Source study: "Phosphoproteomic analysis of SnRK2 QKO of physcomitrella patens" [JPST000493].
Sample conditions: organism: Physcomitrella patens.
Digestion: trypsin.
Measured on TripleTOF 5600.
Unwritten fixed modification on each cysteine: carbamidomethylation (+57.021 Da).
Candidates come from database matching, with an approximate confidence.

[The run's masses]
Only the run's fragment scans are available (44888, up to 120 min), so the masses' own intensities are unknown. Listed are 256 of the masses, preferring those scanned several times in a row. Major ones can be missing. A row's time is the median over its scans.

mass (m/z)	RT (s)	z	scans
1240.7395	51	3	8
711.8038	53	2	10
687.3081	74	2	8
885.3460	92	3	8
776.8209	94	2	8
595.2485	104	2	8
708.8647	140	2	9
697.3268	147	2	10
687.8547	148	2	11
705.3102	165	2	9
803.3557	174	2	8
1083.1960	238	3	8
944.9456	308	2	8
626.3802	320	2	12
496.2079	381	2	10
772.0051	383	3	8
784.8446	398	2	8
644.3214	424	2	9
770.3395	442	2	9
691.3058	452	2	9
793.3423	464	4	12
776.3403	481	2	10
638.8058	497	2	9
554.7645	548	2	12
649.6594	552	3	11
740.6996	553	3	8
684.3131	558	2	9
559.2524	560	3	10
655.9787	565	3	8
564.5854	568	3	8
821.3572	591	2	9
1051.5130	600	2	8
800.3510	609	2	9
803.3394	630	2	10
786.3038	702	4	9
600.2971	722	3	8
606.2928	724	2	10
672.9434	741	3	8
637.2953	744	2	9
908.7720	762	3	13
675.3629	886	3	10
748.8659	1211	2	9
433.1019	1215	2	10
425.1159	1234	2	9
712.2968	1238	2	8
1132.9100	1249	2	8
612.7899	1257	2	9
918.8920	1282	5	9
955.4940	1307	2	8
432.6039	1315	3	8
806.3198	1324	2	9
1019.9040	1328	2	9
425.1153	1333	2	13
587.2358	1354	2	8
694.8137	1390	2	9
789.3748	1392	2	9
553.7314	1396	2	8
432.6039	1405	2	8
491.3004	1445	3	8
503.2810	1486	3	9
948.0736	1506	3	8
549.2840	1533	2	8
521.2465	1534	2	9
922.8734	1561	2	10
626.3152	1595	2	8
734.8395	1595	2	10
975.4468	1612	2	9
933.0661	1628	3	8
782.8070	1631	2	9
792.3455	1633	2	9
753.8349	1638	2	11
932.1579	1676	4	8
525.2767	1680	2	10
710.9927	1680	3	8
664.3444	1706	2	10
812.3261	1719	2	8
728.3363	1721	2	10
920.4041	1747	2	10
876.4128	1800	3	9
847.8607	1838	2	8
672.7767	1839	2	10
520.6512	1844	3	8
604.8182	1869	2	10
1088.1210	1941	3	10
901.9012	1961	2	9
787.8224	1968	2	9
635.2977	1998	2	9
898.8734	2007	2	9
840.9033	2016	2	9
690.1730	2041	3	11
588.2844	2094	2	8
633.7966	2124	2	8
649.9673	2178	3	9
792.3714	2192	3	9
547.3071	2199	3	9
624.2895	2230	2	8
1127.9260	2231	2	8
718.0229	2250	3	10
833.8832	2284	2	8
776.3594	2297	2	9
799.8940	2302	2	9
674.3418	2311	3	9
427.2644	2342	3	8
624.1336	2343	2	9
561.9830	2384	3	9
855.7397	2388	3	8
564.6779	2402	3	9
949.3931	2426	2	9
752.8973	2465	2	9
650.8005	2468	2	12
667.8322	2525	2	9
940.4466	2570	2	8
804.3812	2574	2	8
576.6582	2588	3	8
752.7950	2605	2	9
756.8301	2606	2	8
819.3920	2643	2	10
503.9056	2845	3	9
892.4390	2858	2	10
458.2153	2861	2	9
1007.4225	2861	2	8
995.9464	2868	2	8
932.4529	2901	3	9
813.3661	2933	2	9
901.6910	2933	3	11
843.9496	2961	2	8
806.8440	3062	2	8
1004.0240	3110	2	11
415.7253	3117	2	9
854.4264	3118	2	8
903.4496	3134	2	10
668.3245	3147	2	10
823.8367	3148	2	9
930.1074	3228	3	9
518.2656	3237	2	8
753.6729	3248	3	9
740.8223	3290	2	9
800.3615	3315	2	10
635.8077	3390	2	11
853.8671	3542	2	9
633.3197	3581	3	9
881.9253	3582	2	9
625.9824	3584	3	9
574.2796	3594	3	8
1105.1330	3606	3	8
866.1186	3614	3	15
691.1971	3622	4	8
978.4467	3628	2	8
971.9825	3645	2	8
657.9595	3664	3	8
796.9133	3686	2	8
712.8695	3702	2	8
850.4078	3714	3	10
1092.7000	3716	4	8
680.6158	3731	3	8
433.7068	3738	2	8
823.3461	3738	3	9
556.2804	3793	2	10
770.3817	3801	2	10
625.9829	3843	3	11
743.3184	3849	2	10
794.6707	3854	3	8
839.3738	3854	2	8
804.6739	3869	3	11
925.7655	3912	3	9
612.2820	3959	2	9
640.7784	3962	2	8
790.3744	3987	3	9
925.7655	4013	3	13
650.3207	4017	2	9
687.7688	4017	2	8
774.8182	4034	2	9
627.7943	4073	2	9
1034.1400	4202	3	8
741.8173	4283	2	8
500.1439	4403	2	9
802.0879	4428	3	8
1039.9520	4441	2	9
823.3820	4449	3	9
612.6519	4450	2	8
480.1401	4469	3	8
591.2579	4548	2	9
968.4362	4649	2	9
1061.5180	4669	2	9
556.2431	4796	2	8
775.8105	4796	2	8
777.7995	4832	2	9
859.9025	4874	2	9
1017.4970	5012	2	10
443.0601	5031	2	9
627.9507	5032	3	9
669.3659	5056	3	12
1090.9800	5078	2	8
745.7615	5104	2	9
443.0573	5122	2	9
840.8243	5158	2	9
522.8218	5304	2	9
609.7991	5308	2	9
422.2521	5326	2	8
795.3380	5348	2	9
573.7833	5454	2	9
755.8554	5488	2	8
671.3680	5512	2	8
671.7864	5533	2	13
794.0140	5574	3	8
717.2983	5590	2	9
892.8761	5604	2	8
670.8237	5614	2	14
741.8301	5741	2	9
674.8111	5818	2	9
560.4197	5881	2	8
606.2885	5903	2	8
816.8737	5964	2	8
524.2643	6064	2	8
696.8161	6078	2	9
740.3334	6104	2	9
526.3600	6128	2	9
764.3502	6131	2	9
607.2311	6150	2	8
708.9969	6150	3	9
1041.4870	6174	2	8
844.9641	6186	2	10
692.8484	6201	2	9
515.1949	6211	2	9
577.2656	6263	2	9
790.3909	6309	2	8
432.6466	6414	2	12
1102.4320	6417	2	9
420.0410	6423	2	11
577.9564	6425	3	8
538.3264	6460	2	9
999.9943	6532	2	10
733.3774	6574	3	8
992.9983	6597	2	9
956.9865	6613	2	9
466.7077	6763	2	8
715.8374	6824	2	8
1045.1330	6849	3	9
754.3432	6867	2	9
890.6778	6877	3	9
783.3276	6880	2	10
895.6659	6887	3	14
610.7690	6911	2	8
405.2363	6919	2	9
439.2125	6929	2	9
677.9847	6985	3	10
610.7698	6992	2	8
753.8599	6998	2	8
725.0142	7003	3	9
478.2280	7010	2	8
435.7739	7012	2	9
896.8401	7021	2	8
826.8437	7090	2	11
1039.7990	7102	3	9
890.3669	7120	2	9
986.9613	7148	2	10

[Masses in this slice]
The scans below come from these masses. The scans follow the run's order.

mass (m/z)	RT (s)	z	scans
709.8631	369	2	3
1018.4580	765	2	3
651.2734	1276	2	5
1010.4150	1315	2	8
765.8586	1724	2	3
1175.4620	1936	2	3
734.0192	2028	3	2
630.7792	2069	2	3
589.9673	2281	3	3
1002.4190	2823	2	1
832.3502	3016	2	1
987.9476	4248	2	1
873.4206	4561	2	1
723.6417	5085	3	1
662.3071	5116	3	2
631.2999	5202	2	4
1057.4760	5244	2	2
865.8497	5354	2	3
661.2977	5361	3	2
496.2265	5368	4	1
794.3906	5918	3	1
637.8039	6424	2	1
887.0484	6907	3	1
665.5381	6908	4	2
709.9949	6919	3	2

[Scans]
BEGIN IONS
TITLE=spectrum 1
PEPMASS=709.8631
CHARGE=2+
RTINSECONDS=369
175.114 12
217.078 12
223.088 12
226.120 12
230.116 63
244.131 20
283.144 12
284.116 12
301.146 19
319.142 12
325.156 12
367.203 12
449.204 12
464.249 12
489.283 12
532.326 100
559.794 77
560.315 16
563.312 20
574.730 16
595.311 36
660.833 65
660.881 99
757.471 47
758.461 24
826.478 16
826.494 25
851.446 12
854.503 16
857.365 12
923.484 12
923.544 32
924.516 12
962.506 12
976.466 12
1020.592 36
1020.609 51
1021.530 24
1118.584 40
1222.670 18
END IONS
Rank 1: TQAPPS(ph)PKPFLR (0.99)
Marked peaks: 532.326 -> y4, 757.471 -> y6, 1021.530 -> y8, 1118.584 -> y9, 559.794 -> y9(2+), 595.311 -> y10(2+), 230.116 -> b2, 301.146 -> b3, 826.494 -> y7-H3PO4, 923.544 -> y8-H3PO4, 1020.592 -> y9-H3PO4, 283.144 -> b3-H2O, 660.881 -> precursor-H3PO4(2+)

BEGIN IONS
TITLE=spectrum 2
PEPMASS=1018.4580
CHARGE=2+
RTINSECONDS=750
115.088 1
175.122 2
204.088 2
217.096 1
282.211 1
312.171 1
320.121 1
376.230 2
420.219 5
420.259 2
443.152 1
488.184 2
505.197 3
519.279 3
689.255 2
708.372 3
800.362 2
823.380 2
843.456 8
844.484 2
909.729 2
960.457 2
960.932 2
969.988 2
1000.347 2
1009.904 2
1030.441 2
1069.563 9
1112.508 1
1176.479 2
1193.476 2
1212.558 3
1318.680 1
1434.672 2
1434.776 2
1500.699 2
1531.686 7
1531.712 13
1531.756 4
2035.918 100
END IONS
Rank 1: FGDANPPTS(ph)PEPQVVGSTR (0.95)
Marked peaks: 175.122 -> y1, 420.219 -> y4, 519.279 -> y5, 843.456 -> y8, 1069.563 -> y10, 1434.672 -> y13, 1531.712 -> y14, 823.380 -> y15(2+), 320.121 -> b3, 505.197 -> b5, 800.362 -> b8, 488.184 -> b5-NH3, 2035.918 -> precursor, 689.255 -> int(PPTS(ph)PE)

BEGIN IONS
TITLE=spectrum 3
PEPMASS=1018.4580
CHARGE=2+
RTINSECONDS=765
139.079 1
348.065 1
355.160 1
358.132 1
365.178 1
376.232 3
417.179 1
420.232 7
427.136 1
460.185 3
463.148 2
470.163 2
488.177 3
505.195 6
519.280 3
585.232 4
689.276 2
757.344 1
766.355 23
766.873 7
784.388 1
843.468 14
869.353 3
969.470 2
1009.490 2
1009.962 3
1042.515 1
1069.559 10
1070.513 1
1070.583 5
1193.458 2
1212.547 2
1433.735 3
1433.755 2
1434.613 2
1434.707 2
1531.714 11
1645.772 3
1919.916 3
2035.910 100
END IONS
The same precursor as scan 2 and at about the same time. Recurring here: that scan's b5, y5, y8, y10 and y14.
Rank 1: FGDANPPTS(ph)PEPQVVGSTR (0.80); or FGDANPPT(ph)SPEPQVVGSTR (0.10)
Marked peaks, assuming the first: 519.280 -> y5, 843.468 -> y8, 1069.559 -> y10, 1531.714 -> y14, 766.355 -> y14(2+), 1645.772 -> y15, 505.195 -> b5, 1193.458 -> b11, 1433.735 -> y14-H3PO4, 757.344 -> y14-H2O(2+), 488.177 -> b5-NH3, 585.232 -> b6-NH3, 969.470 -> precursor-H3PO4(2+), 1009.962 -> precursor-NH3(2+), 2035.910 -> precursor, 355.160 -> int(EPQ), 358.132 -> int(GDAN)

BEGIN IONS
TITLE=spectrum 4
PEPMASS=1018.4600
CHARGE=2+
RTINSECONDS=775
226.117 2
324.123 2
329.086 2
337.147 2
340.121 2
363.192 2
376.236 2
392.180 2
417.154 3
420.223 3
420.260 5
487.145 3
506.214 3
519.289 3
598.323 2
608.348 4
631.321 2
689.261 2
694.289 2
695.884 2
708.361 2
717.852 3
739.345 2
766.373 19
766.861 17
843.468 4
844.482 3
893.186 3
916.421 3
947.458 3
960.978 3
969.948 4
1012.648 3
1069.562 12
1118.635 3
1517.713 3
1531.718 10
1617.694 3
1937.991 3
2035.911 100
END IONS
The same precursor as scan 2 and at about the same time. The peaks in common include scan 2's y4, y5, y8, y10 and y14.
Rank 1: FGDANPPTS(ph)PEPQVVGSTR (0.85); or FGDANPPT(ph)SPEPQVVGSTR (0.05)
Marked peaks, assuming the first: 363.192 -> y3, 420.223 -> y4, 519.289 -> y5, 843.468 -> y8, 1069.562 -> y10, 1531.718 -> y14, 766.373 -> y14(2+), 916.421 -> y17(2+), 2035.911 -> precursor

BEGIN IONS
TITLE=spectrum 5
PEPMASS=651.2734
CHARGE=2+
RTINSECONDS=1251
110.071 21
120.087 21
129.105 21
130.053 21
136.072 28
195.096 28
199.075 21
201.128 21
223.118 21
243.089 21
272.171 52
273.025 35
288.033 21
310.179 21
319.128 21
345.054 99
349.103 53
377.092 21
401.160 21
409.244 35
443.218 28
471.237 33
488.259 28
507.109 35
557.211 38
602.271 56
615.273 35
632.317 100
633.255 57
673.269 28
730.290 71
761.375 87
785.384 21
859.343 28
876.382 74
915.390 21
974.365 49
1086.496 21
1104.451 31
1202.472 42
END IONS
Rank 1: VDLDEGSFS(ph)PR (0.98)
Marked peaks: 272.171 -> y2, 673.269 -> y5, 730.290 -> y6, 859.343 -> y7, 974.365 -> y8, 1202.472 -> y10, 443.218 -> b4, 488.259 -> y4-H3PO4, 632.317 -> y6-H3PO4, 876.382 -> y8-H3PO4, 310.179 -> b3-H2O

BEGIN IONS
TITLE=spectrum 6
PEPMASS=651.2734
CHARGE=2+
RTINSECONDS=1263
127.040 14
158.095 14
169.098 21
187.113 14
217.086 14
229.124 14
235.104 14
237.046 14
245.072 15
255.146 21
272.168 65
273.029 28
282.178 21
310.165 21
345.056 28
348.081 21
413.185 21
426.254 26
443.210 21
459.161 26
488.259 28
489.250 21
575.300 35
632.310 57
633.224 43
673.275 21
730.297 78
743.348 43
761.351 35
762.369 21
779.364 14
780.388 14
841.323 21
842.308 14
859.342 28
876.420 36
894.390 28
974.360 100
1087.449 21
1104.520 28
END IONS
The same precursor as scan 5 and at about the same time. Shared peaks include that scan's b4, y2, y5, y6, y7 and y8.
Rank 1: VDLDEGSFS(ph)PR (0.98)
Marked peaks: 272.168 -> y2, 673.275 -> y5, 730.297 -> y6, 859.342 -> y7, 974.360 -> y8, 1087.449 -> y9, 443.210 -> b4, 158.095 -> y1-NH3, 255.146 -> y2-NH3, 488.259 -> y4-H3PO4, 575.300 -> y5-H3PO4, 632.310 -> y6-H3PO4, 761.351 -> y7-H3PO4, 841.323 -> y7-H2O, 842.308 -> y7-NH3

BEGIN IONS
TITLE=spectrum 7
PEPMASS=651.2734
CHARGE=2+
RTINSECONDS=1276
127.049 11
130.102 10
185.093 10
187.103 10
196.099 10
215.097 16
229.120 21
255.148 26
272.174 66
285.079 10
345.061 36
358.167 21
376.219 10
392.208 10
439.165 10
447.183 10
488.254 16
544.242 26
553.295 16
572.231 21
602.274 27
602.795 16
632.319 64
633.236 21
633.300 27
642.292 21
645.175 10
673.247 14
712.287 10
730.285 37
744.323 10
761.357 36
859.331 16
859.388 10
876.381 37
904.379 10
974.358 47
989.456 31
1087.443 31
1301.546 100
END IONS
The same precursor as scan 5 and at about the same time. Recurring here: scan 5's y2, y6, y7 and y8.
Rank 1: VDLDEGSFS(ph)PR (0.99)
Marked peaks: 272.174 -> y2, 439.165 -> y3, 730.285 -> y6, 859.331 -> y7, 974.358 -> y8, 1087.443 -> y9, 255.148 -> y2-NH3, 488.254 -> y4-H3PO4, 632.319 -> y6-H3PO4, 712.287 -> y6-H2O, 761.357 -> y7-H3PO4, 876.381 -> y8-H3PO4, 989.456 -> y9-H3PO4, 602.274 -> precursor-H3PO4(2+)

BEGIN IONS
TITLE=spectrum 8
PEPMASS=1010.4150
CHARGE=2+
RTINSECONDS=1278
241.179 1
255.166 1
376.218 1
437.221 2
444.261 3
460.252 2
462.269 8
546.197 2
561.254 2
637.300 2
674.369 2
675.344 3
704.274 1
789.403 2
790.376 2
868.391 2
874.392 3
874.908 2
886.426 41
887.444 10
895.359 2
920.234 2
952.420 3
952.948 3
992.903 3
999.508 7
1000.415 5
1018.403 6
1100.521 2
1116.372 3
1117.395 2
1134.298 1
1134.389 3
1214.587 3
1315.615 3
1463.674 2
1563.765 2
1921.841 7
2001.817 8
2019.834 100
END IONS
Rank 1: SSSDT(ph)M(ox)TNTLPDLQEER (0.35); or SSS(ph)DTM(ox)TNTLPDLQEER (0.20); or S(ph)SSDTM(ox)TNTLPDLQEER (0.20); or SS(ph)SDTM(ox)TNTLPDLQEER (0.05)
Marked peaks, assuming the first: 561.254 -> y4, 886.426 -> y7, 999.508 -> y8, 1214.587 -> y10, 1315.615 -> y11, 1134.389 -> b10, 868.391 -> y7-H2O, 874.392 -> y15-H3PO4(2+), 1116.372 -> b10-H2O

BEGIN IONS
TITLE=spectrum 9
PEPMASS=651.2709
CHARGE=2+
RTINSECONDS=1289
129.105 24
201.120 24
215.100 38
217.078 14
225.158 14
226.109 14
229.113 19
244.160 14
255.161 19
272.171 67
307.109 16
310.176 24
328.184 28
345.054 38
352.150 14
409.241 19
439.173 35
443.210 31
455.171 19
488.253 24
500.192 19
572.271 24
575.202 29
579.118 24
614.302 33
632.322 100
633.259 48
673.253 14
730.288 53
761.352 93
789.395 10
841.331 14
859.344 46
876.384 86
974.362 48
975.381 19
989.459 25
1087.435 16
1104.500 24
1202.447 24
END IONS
The same precursor as scan 5. The peaks in common include scan 5's b4, y2, y6, y7, y8 and y10.
Rank 1: VDLDEGSFS(ph)PR (0.90)
Marked peaks: 272.171 -> y2, 439.173 -> y3, 730.288 -> y6, 859.344 -> y7, 974.362 -> y8, 1087.435 -> y9, 1202.447 -> y10, 215.100 -> b2, 328.184 -> b3, 443.210 -> b4, 488.253 -> y4-H3PO4, 632.322 -> y6-H3PO4, 761.352 -> y7-H3PO4, 841.331 -> y7-H2O, 876.384 -> y8-H3PO4, 989.459 -> y9-H3PO4, 1104.500 -> y10-H3PO4, 310.176 -> b3-H2O

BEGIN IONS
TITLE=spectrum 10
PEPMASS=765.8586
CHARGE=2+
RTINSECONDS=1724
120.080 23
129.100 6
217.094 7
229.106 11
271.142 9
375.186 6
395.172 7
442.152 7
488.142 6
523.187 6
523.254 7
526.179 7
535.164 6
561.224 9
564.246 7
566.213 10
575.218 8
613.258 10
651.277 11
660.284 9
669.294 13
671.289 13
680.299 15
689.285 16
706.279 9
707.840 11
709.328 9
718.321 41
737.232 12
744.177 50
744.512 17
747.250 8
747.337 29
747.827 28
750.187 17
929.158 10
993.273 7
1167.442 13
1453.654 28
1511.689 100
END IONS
Rank 1: not identified

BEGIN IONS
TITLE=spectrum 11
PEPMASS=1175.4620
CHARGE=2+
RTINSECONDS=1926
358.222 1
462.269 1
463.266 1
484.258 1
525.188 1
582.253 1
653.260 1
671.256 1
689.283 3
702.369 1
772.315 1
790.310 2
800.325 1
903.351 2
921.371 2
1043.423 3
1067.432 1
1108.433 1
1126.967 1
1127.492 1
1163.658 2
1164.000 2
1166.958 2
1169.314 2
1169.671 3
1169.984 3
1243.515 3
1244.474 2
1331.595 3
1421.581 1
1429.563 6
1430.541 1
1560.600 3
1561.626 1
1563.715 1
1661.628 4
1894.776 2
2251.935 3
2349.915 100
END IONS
Rank 1: SESGGGDVTMGEAENEFAGS(ph)PNK (0.90)
Marked peaks: 653.260 -> y6, 800.325 -> y7, 1043.423 -> y9, 1243.515 -> y11, 1429.563 -> y13, 1560.600 -> y14, 1661.628 -> y15, 1067.432 -> y21(2+), 689.283 -> b8, 790.310 -> b9, 921.371 -> b10, 484.258 -> y5-H3PO4, 702.369 -> y7-H3PO4, 1331.595 -> y13-H3PO4, 671.256 -> b8-H2O, 772.315 -> b9-H2O, 903.351 -> b10-H2O, 1894.776 -> b20-H3PO4, 1166.958 -> precursor-NH3(2+), 2349.915 -> precursor

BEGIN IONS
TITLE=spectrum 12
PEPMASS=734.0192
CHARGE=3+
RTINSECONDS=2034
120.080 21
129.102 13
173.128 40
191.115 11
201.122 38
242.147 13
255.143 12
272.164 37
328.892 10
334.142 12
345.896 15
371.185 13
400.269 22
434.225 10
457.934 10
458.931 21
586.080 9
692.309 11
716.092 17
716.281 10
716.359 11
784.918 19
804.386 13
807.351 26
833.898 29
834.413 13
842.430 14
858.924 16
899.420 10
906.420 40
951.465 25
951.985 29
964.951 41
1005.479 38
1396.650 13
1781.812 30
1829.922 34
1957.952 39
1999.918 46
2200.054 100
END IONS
Rank 1: SLAFDGNVSSVVGDRES(ph)PRK (0.80); or SLAFDGNVSS(ph)VVGDRESPRK (0.05)
Marked peaks, assuming the first: 400.269 -> y3, 1396.650 -> y12, 833.898 -> y15(2+), 1781.812 -> y16, 964.951 -> y17(2+), 1999.918 -> y18, 201.122 -> b2, 272.164 -> b3, 804.386 -> b8, 129.102 -> y1-H2O, 784.918 -> y15-H3PO4(2+), 842.430 -> y16-H3PO4(2+), 951.465 -> y18-H3PO4(2+), 173.128 -> a2, 120.080 -> Imm-F

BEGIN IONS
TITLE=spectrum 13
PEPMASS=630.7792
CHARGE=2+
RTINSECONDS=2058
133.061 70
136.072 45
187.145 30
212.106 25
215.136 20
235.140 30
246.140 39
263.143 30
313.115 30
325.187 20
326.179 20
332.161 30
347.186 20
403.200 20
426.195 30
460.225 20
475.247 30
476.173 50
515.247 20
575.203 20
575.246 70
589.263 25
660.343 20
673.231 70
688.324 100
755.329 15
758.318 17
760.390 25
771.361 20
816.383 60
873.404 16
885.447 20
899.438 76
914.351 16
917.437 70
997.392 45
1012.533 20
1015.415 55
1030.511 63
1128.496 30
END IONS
Rank 1: VYS(ph)AGDIQTLN (0.99)
Marked peaks: 133.061 -> y1, 347.186 -> y3, 475.247 -> y4, 760.390 -> y7, 263.143 -> b2, 673.231 -> b6, 914.351 -> b8, 1015.415 -> b9, 1128.496 -> b10, 332.161 -> b3-H3PO4, 403.200 -> b4-H3PO4, 460.225 -> b5-H3PO4, 575.246 -> b6-H3PO4, 688.324 -> b7-H3PO4, 816.383 -> b8-H3PO4, 917.437 -> b9-H3PO4, 997.392 -> b9-H2O, 1030.511 -> b10-H3PO4, 235.140 -> a2

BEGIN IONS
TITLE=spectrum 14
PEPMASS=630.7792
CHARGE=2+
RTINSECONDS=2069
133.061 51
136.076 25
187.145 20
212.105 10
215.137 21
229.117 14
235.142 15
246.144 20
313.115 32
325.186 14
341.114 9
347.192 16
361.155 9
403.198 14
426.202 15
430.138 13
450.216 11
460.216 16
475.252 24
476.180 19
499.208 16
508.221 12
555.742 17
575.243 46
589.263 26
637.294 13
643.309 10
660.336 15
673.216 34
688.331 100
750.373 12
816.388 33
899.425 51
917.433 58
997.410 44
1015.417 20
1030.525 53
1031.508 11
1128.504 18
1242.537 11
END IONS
The same precursor as scan 13 and at about the same time. Shared peaks include scan 13's b6, b9, b10, y1, y3 and y4.
Rank 1: VYS(ph)AGDIQTLN (0.99)
Marked peaks: 133.061 -> y1, 246.144 -> y2, 347.192 -> y3, 475.252 -> y4, 430.138 -> b3, 673.216 -> b6, 1015.417 -> b9, 1128.504 -> b10, 229.117 -> y2-NH3, 403.198 -> b4-H3PO4, 460.216 -> b5-H3PO4, 575.243 -> b6-H3PO4, 688.331 -> b7-H3PO4, 816.388 -> b8-H3PO4, 917.433 -> b9-H3PO4, 997.410 -> b9-H2O, 1030.525 -> b10-H3PO4, 235.142 -> a2, 187.145 -> int(TL-CO), 215.137 -> int(TL), 136.076 -> Imm-Y

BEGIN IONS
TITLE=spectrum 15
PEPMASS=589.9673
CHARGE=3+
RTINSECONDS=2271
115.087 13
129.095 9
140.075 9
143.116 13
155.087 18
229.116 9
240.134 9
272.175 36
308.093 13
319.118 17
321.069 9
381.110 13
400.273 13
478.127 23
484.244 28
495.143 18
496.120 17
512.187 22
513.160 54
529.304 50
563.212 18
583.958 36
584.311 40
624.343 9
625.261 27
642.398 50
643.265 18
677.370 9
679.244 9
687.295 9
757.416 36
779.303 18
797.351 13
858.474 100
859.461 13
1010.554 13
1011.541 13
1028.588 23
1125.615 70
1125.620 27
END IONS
Rank 1: QGDNDLPGLTDIEKPR (0.99)
Marked peaks: 272.175 -> y2, 400.273 -> y3, 529.304 -> y4, 642.398 -> y5, 757.416 -> y6, 858.474 -> y7, 1028.588 -> y9, 1125.620 -> y10, 677.370 -> y12(2+), 643.265 -> b6, 797.351 -> b8, 1010.554 -> y9-H2O, 1011.541 -> y9-NH3, 512.187 -> b5-H2O, 513.160 -> b5-NH3, 625.261 -> b6-H2O, 583.958 -> precursor-H2O(3+), 484.244 -> int(PGLTD)

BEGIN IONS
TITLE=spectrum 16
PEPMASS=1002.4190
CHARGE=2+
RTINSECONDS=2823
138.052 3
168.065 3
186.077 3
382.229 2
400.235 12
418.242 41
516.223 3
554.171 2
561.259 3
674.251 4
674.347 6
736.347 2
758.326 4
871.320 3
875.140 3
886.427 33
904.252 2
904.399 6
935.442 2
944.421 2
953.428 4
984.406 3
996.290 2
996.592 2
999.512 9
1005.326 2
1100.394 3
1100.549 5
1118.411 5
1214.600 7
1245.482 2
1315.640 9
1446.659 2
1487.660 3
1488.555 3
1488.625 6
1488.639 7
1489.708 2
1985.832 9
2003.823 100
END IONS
Rank 1: S(ph)SSDTMTNTLPDLQEER (0.35); or SSSDT(ph)MTNTLPDLQEER (0.35); or SSS(ph)DTMTNTLPDLQEER (0.10); or SS(ph)SDTMTNTLPDLQEER (0.05)
Marked peaks, assuming the first: 561.259 -> y4, 674.347 -> y5, 886.427 -> y7, 999.512 -> y8, 1100.549 -> y9, 1214.600 -> y10, 1315.640 -> y11, 1005.326 -> b9, 1118.411 -> b10, 1100.394 -> b10-H2O, 953.428 -> precursor-H3PO4(2+), 2003.823 -> precursor

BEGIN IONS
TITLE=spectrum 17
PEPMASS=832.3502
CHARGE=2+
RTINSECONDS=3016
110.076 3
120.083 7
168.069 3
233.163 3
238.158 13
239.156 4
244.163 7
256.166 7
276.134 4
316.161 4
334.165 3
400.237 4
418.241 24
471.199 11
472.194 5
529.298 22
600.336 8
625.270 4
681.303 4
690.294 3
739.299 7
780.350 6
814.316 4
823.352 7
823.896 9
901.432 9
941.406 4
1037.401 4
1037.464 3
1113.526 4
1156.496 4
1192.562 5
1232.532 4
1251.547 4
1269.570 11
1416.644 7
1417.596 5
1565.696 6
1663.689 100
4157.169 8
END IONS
Rank 1: VSFFS(ph)DGDEAPSTPK (0.90)
Marked peaks: 244.163 -> y2, 529.298 -> y5, 600.336 -> y6, 901.432 -> y9, 739.299 -> y13(2+), 1663.689 -> precursor, 120.083 -> Imm-F

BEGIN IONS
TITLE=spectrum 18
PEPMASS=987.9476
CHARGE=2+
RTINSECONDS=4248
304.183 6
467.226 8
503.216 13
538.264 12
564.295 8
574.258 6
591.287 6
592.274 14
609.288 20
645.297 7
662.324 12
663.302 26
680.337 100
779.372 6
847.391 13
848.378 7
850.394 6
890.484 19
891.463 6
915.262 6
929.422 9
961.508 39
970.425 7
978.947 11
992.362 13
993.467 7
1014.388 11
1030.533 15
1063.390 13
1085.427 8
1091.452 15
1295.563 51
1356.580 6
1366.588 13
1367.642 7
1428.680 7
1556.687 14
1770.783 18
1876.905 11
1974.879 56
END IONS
Rank 1: QGPPSAAAPIAS(ph)PMAEDVSV (0.99)
Marked peaks: 847.391 -> y8, 1014.388 -> y9, 1085.427 -> y10, 1295.563 -> y12, 1366.588 -> y13, 467.226 -> b5, 538.264 -> b6, 680.337 -> b8, 890.484 -> b10, 961.508 -> b11, 1556.687 -> b16, 1770.783 -> b18, 591.287 -> b7-H2O, 592.274 -> b7-NH3, 662.324 -> b8-H2O, 1030.533 -> b12-H3PO4, 978.947 -> precursor-H2O(2+)

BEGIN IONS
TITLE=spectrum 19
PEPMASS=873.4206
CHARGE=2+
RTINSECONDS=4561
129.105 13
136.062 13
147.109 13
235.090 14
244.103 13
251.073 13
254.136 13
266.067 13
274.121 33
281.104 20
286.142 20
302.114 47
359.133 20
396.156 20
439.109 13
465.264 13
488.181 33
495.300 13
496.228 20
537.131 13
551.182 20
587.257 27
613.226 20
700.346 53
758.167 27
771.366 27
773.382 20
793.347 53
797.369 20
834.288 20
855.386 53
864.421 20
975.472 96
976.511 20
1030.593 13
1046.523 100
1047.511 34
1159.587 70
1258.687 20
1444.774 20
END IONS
Rank 1: DWGEVLASDNQDGLVK (0.90)
Marked peaks: 975.472 -> y9, 1046.523 -> y10, 1159.587 -> y11, 1258.687 -> y12, 302.114 -> b2, 359.133 -> b3, 488.181 -> b4, 587.257 -> b5, 771.366 -> b7, 274.121 -> a2, 864.421 -> precursor-H2O(2+), 286.142 -> int(GEV)

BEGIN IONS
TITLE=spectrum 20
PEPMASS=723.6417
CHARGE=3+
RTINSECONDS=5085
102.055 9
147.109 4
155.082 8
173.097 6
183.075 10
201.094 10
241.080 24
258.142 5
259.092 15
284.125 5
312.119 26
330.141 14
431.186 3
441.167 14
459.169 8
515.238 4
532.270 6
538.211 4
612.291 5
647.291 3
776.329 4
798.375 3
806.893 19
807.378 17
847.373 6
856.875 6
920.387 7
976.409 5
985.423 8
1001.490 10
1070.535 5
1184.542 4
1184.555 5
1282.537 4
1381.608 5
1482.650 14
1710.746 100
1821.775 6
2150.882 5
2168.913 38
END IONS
Rank 1: EAEEPMTVNS(ph)PKEDEQQK (0.98)
Marked peaks: 532.270 -> y4, 647.291 -> y5, 776.329 -> y6, 1001.490 -> y8, 1282.537 -> y10, 1381.608 -> y11, 1482.650 -> y12, 1710.746 -> y14, 920.387 -> y15(2+), 459.169 -> b4, 258.142 -> y2-NH3, 515.238 -> y4-NH3, 1184.555 -> y10-H3PO4, 806.893 -> y14-H3PO4(2+), 847.373 -> y14-NH3(2+), 1821.775 -> y15-H2O, 976.409 -> y16-NH3(2+), 183.075 -> b2-H2O, 312.119 -> b3-H2O, 441.167 -> b4-H2O, 538.211 -> b5-H2O, 102.055 -> a1, 2168.913 -> precursor, 241.080 -> int(EE-H2O), 259.092 -> int(EE)

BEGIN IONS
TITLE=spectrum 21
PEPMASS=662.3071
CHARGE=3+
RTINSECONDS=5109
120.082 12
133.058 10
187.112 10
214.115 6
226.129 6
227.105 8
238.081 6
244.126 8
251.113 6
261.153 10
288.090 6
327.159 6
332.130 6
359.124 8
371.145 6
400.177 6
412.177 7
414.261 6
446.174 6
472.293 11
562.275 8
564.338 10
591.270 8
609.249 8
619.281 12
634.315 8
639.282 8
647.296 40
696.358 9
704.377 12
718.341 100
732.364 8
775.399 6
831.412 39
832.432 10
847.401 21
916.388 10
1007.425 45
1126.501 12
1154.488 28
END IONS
Rank 1: ERFEGLDCFLAGDDVNK (0.99)
Marked peaks: 261.153 -> y2, 647.296 -> y6, 718.341 -> y7, 831.412 -> y8, 619.281 -> b5, 732.364 -> b6, 847.401 -> b7, 1007.425 -> b8, 1154.488 -> b9, 244.126 -> y2-NH3, 120.082 -> Imm-F

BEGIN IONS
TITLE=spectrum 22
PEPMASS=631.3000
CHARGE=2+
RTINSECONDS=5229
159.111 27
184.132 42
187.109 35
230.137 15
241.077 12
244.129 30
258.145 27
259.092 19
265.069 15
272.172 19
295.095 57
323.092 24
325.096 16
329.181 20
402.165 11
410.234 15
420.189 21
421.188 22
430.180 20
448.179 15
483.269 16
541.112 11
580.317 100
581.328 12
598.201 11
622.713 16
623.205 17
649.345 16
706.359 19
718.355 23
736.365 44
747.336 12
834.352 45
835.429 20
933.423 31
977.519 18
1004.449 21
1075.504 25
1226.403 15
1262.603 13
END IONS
Rank 1: SVAAVSS(ph)PPNPR (0.98)
Marked peaks: 272.172 -> y2, 483.269 -> y4, 580.317 -> y5, 834.352 -> y7, 933.423 -> y8, 1004.449 -> y9, 1075.504 -> y10, 187.109 -> b2, 258.145 -> b3, 329.181 -> b4, 649.345 -> y6-H3PO4, 736.365 -> y7-H3PO4, 977.519 -> y10-H3PO4, 410.234 -> b5-H2O, 159.111 -> a2

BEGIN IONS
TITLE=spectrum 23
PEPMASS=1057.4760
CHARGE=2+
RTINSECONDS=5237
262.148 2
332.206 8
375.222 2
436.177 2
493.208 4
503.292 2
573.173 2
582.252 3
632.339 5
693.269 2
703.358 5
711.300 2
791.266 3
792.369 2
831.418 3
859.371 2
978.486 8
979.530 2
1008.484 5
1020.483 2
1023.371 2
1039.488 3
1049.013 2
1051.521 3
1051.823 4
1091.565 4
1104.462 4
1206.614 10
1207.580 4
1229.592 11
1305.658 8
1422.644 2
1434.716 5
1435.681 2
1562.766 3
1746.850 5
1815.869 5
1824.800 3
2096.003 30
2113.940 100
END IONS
Rank 1: EAS(ph)PSGAEVDLFQAEQLDK (0.90)
Marked peaks: 375.222 -> y3, 503.292 -> y4, 703.358 -> y6, 831.418 -> y7, 978.486 -> y8, 1091.565 -> y9, 1206.614 -> y10, 1305.658 -> y11, 1434.716 -> y12, 1562.766 -> y14, 1746.850 -> y16, 1023.371 -> b10, 1815.869 -> y17-H3PO4, 582.252 -> b7-H3PO4, 711.300 -> b8-H3PO4, 791.266 -> b8-H2O, 1008.484 -> precursor-H3PO4(2+), 2113.940 -> precursor

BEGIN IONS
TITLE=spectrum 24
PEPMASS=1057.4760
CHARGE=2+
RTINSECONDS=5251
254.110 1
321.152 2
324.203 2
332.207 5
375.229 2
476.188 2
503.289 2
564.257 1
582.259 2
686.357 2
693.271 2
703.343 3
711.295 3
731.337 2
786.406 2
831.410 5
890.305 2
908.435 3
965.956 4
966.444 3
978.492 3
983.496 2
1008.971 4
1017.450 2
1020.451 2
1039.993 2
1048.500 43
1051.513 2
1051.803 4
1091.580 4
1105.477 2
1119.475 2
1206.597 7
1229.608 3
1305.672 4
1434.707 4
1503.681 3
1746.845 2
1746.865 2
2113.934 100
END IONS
Same precursor as scan 23 and at about the same time. Shared peaks include scan 23's y4, y7, y8, y9, y10, y11, y12 and y16.
Rank 1: EAS(ph)PSGAEVDLFQAEQLDK (0.85)
Marked peaks: 375.229 -> y3, 503.289 -> y4, 831.410 -> y7, 978.492 -> y8, 1091.580 -> y9, 1206.597 -> y10, 1305.672 -> y11, 1434.707 -> y12, 1746.845 -> y16, 908.435 -> y17-H3PO4(2+), 582.259 -> b7-H3PO4, 711.295 -> b8-H3PO4, 2113.934 -> precursor

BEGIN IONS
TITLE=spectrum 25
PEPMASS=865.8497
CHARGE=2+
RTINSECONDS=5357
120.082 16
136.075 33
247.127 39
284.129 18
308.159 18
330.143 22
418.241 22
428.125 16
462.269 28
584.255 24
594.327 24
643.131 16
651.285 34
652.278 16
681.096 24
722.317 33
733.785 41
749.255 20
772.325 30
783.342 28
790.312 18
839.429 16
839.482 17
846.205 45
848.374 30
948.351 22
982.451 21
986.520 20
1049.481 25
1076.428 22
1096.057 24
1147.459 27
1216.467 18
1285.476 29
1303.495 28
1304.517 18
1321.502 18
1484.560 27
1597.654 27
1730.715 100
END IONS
Rank 1: S(ph)PYSAYAQQASSYLD (0.90); or SPYS(ph)AYAQQASSYLD (0.05)
Marked peaks, assuming the first: 247.127 -> y2, 584.255 -> y5, 783.342 -> y7, 982.451 -> y9, 428.125 -> b3, 749.255 -> b6, 948.351 -> b8, 1076.428 -> b9, 1147.459 -> b10, 1321.502 -> b12, 1484.560 -> b13, 1597.654 -> b14, 330.143 -> b3-H3PO4, 651.285 -> b6-H3PO4, 722.317 -> b7-H3PO4, 1049.481 -> b10-H3PO4, 1216.467 -> b11-H2O, 1303.495 -> b12-H2O, 136.075 -> Imm-Y

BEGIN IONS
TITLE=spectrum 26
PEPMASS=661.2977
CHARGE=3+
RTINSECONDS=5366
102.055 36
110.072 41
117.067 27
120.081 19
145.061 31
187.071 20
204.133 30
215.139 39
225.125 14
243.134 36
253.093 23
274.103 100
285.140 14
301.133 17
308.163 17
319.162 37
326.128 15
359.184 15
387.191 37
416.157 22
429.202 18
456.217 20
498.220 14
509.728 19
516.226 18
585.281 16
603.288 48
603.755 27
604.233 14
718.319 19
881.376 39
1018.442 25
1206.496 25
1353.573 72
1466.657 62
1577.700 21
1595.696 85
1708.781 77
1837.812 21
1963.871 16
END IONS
Rank 1: SGELEIFGMHYDFHDGK (0.99)
Marked peaks: 204.133 -> y2, 319.162 -> y3, 456.217 -> y4, 603.288 -> y5, 718.319 -> y6, 881.376 -> y7, 1018.442 -> y8, 509.728 -> y8(2+), 1206.496 -> y10, 603.755 -> y10(2+), 1353.573 -> y11, 1466.657 -> y12, 1595.696 -> y13, 1708.781 -> y14, 1837.812 -> y15, 145.061 -> b2, 274.103 -> b3, 387.191 -> b4, 516.226 -> b5, 585.281 -> y5-H2O, 1577.700 -> y13-H2O, 498.220 -> b5-H2O, 117.067 -> a2, 187.071 -> int(GE), 215.139 -> int(EL-CO), 225.125 -> int(EL-H2O), 243.134 -> int(EL), 253.093 -> int(HD), 326.128 -> int(GMH), 416.157 -> int(HYD), 102.055 -> Imm-E, 110.072 -> Imm-H, 120.081 -> Imm-F

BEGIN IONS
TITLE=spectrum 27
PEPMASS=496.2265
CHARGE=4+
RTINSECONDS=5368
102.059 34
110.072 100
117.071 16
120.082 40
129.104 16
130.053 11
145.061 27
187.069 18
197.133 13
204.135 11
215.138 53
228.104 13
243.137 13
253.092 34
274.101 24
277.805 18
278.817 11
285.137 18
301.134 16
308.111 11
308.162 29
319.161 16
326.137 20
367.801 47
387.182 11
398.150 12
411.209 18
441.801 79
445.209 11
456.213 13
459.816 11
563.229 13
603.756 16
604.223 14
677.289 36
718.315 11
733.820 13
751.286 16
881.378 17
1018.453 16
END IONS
The same neutral mass as scan 26, in a different charge state and at about the same time. The peaks in common include scan 26's b4, y2, y3, y4, y6, y7, y8 and y10(2+).
Rank 1: SGELEIFGMHYDFHDGK (0.99)
Marked peaks: 204.135 -> y2, 319.161 -> y3, 456.213 -> y4, 718.315 -> y6, 881.378 -> y7, 1018.453 -> y8, 603.756 -> y10(2+), 677.289 -> y11(2+), 733.820 -> y12(2+), 145.061 -> b2, 274.101 -> b3, 387.182 -> b4, 129.104 -> y1-H2O, 563.229 -> int(HYDF), 110.072 -> Imm-H, 120.082 -> Imm-F

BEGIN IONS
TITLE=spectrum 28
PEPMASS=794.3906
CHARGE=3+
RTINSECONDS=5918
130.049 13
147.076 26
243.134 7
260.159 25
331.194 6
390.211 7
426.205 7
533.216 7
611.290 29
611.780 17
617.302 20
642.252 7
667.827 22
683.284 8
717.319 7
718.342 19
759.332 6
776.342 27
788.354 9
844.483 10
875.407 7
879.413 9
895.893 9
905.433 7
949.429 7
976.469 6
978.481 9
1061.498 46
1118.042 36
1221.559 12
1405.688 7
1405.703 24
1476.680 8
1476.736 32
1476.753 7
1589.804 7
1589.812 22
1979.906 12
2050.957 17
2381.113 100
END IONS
Rank 1: IAHDTHGFVGADLAALCTEAALQ (0.99)
Marked peaks: 147.076 -> y1, 260.159 -> y2, 331.194 -> y3, 905.433 -> y8, 976.469 -> y9, 879.413 -> b8, 978.481 -> b9, 1221.559 -> b12, 611.290 -> b12(2+), 667.827 -> b13(2+), 1405.688 -> b14, 1476.736 -> b15, 1589.804 -> b16, 875.407 -> b17(2+), 1979.906 -> b19, 2050.957 -> b20, 1061.498 -> b21(2+), 1118.042 -> b22(2+), 130.049 -> y1-NH3, 243.134 -> y2-NH3

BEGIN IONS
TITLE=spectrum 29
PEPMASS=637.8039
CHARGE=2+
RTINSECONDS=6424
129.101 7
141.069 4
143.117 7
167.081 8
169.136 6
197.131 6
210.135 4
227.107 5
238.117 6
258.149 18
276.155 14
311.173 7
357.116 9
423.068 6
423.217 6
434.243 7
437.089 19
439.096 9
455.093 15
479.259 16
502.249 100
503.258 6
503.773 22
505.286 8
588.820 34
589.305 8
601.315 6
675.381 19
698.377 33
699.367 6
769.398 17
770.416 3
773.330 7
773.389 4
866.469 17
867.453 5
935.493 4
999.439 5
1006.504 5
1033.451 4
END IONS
Rank 1: GLAS(ph)PAPVPEEK (0.99)
Marked peaks: 276.155 -> y2, 502.249 -> y4, 601.315 -> y5, 698.377 -> y6, 769.398 -> y7, 866.469 -> y8, 1033.451 -> y9, 999.439 -> b10, 129.101 -> y1-H2O, 258.149 -> y2-H2O, 935.493 -> y9-H3PO4, 1006.504 -> y10-H3PO4, 503.773 -> y10-H3PO4(2+), 311.173 -> b4-H3PO4, 479.259 -> b6-H3PO4, 675.381 -> b8-H3PO4, 143.117 -> a2, 588.820 -> precursor-H3PO4(2+)

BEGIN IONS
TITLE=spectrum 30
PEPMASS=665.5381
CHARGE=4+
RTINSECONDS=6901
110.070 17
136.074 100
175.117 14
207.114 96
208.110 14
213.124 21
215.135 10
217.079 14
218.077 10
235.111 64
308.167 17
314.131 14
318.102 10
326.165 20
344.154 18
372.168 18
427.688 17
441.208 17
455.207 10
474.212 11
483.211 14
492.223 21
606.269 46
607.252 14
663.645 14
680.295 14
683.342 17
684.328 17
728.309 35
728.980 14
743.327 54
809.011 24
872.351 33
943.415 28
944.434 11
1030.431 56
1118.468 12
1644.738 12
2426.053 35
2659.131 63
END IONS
Rank 1: YALEPHHS(ph)PSTSELSAEHNGMER (0.85); or YALEPHHSPS(ph)TSELSAEHNGMER (0.05)
Marked peaks, assuming the first: 175.117 -> y1, 492.223 -> y4, 606.269 -> y5, 743.327 -> y6, 372.168 -> y6(2+), 872.351 -> y7, 943.415 -> y8, 1030.431 -> y9, 344.154 -> y9(3+), 680.295 -> y12(2+), 1644.738 -> y15, 728.309 -> y19(3+), 809.011 -> y21(3+), 235.111 -> b2, 474.212 -> y4-H2O, 427.688 -> y7-H2O(2+), 207.114 -> a2, 2659.131 -> precursor, 110.070 -> Imm-H, 136.074 -> Imm-Y

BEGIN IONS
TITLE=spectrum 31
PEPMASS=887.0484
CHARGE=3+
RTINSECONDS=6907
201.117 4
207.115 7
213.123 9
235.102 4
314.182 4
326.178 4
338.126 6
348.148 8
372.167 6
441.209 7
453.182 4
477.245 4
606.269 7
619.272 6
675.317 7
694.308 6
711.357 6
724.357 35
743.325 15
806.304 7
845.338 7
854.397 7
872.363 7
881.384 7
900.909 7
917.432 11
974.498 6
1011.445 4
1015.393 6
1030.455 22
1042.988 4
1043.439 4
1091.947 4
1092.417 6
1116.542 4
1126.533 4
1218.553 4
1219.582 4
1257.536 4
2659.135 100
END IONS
Same neutral mass as scan 30, in a different charge state and at about the same time. Recurring here: that scan's y5, y6, y6(2+), y7 and y9.
Rank 1: YALEPHHS(ph)PSTSELSAEHNGMER (0.65); or YALEPHHSPSTS(ph)ELSAEHNGMER (0.10); or YALEPHHSPS(ph)TSELSAEHNGMER (0.05)
Marked peaks, assuming the first: 606.269 -> y5, 743.325 -> y6, 372.167 -> y6(2+), 872.363 -> y7, 1030.455 -> y9, 1043.439 -> y18(2+), 1091.947 -> y19(2+), 711.357 -> b6, 1015.393 -> b8, 917.432 -> b8-H3PO4, 207.115 -> a2, 854.397 -> precursor-H3PO4(3+), 881.384 -> precursor-NH3(3+), 2659.135 -> precursor, 477.245 -> int(LEPH)

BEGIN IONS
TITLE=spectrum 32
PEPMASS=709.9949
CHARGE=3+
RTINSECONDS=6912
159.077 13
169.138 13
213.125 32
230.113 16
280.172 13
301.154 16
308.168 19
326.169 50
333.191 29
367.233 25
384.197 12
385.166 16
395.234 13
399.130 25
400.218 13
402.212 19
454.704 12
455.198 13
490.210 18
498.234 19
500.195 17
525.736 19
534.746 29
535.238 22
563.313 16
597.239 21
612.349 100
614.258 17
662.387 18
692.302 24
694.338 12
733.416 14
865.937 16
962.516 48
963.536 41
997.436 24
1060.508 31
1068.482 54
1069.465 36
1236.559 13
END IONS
Rank 1: NSSHSTPQSAAPAPTPVVAAS(ph)A (0.85)
Marked peaks: 399.130 -> y4, 1060.508 -> y11, 614.258 -> b6, 997.436 -> b10, 1068.482 -> b11, 534.746 -> b11(2+), 1236.559 -> b13, 159.077 -> y2-H3PO4, 230.113 -> y3-H3PO4, 301.154 -> y4-H3PO4, 400.218 -> y5-H3PO4, 962.516 -> y11-H3PO4, 597.239 -> b6-NH3, 454.704 -> b9-H2O(2+), 455.198 -> b9-NH3(2+), 490.210 -> b10-H2O(2+), 525.736 -> b11-H2O(2+), 395.234 -> int(PTPV)

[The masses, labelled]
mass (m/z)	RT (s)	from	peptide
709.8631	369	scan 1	TQAPPS(ph)PKPFLR
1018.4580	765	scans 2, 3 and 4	FGDANPPTS(ph)PEPQVVGSTR
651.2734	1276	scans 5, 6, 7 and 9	VDLDEGSFS(ph)PR
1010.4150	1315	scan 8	SSSDT(ph)M(ox)TNTLPDLQEER (site uncertain)
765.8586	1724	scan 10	unknown
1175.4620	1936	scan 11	SESGGGDVTMGEAENEFAGS(ph)PNK
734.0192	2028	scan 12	SLAFDGNVSSVVGDRES(ph)PRK (site uncertain)
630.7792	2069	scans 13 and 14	VYS(ph)AGDIQTLN
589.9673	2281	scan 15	QGDNDLPGLTDIEKPR
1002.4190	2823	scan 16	S(ph)SSDTMTNTLPDLQEER (site uncertain)
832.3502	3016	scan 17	VSFFS(ph)DGDEAPSTPK
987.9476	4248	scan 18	QGPPSAAAPIAS(ph)PMAEDVSV
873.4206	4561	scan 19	DWGEVLASDNQDGLVK
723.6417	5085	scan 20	EAEEPMTVNS(ph)PKEDEQQK
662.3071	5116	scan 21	ERFEGLDCFLAGDDVNK
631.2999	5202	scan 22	SVAAVSS(ph)PPNPR
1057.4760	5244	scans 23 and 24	EAS(ph)PSGAEVDLFQAEQLDK
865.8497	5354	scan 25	S(ph)PYSAYAQQASSYLD (site uncertain)
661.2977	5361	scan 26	SGELEIFGMHYDFHDGK
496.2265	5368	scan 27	SGELEIFGMHYDFHDGK
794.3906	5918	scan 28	IAHDTHGFVGADLAALCTEAALQ
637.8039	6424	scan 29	GLAS(ph)PAPVPEEK
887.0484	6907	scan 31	YALEPHHS(ph)PSTSELSAEHNGMER (site uncertain)
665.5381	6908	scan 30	YALEPHHS(ph)PSTSELSAEHNGMER (site uncertain)
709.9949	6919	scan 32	NSSHSTPQSAAPAPTPVVAAS(ph)A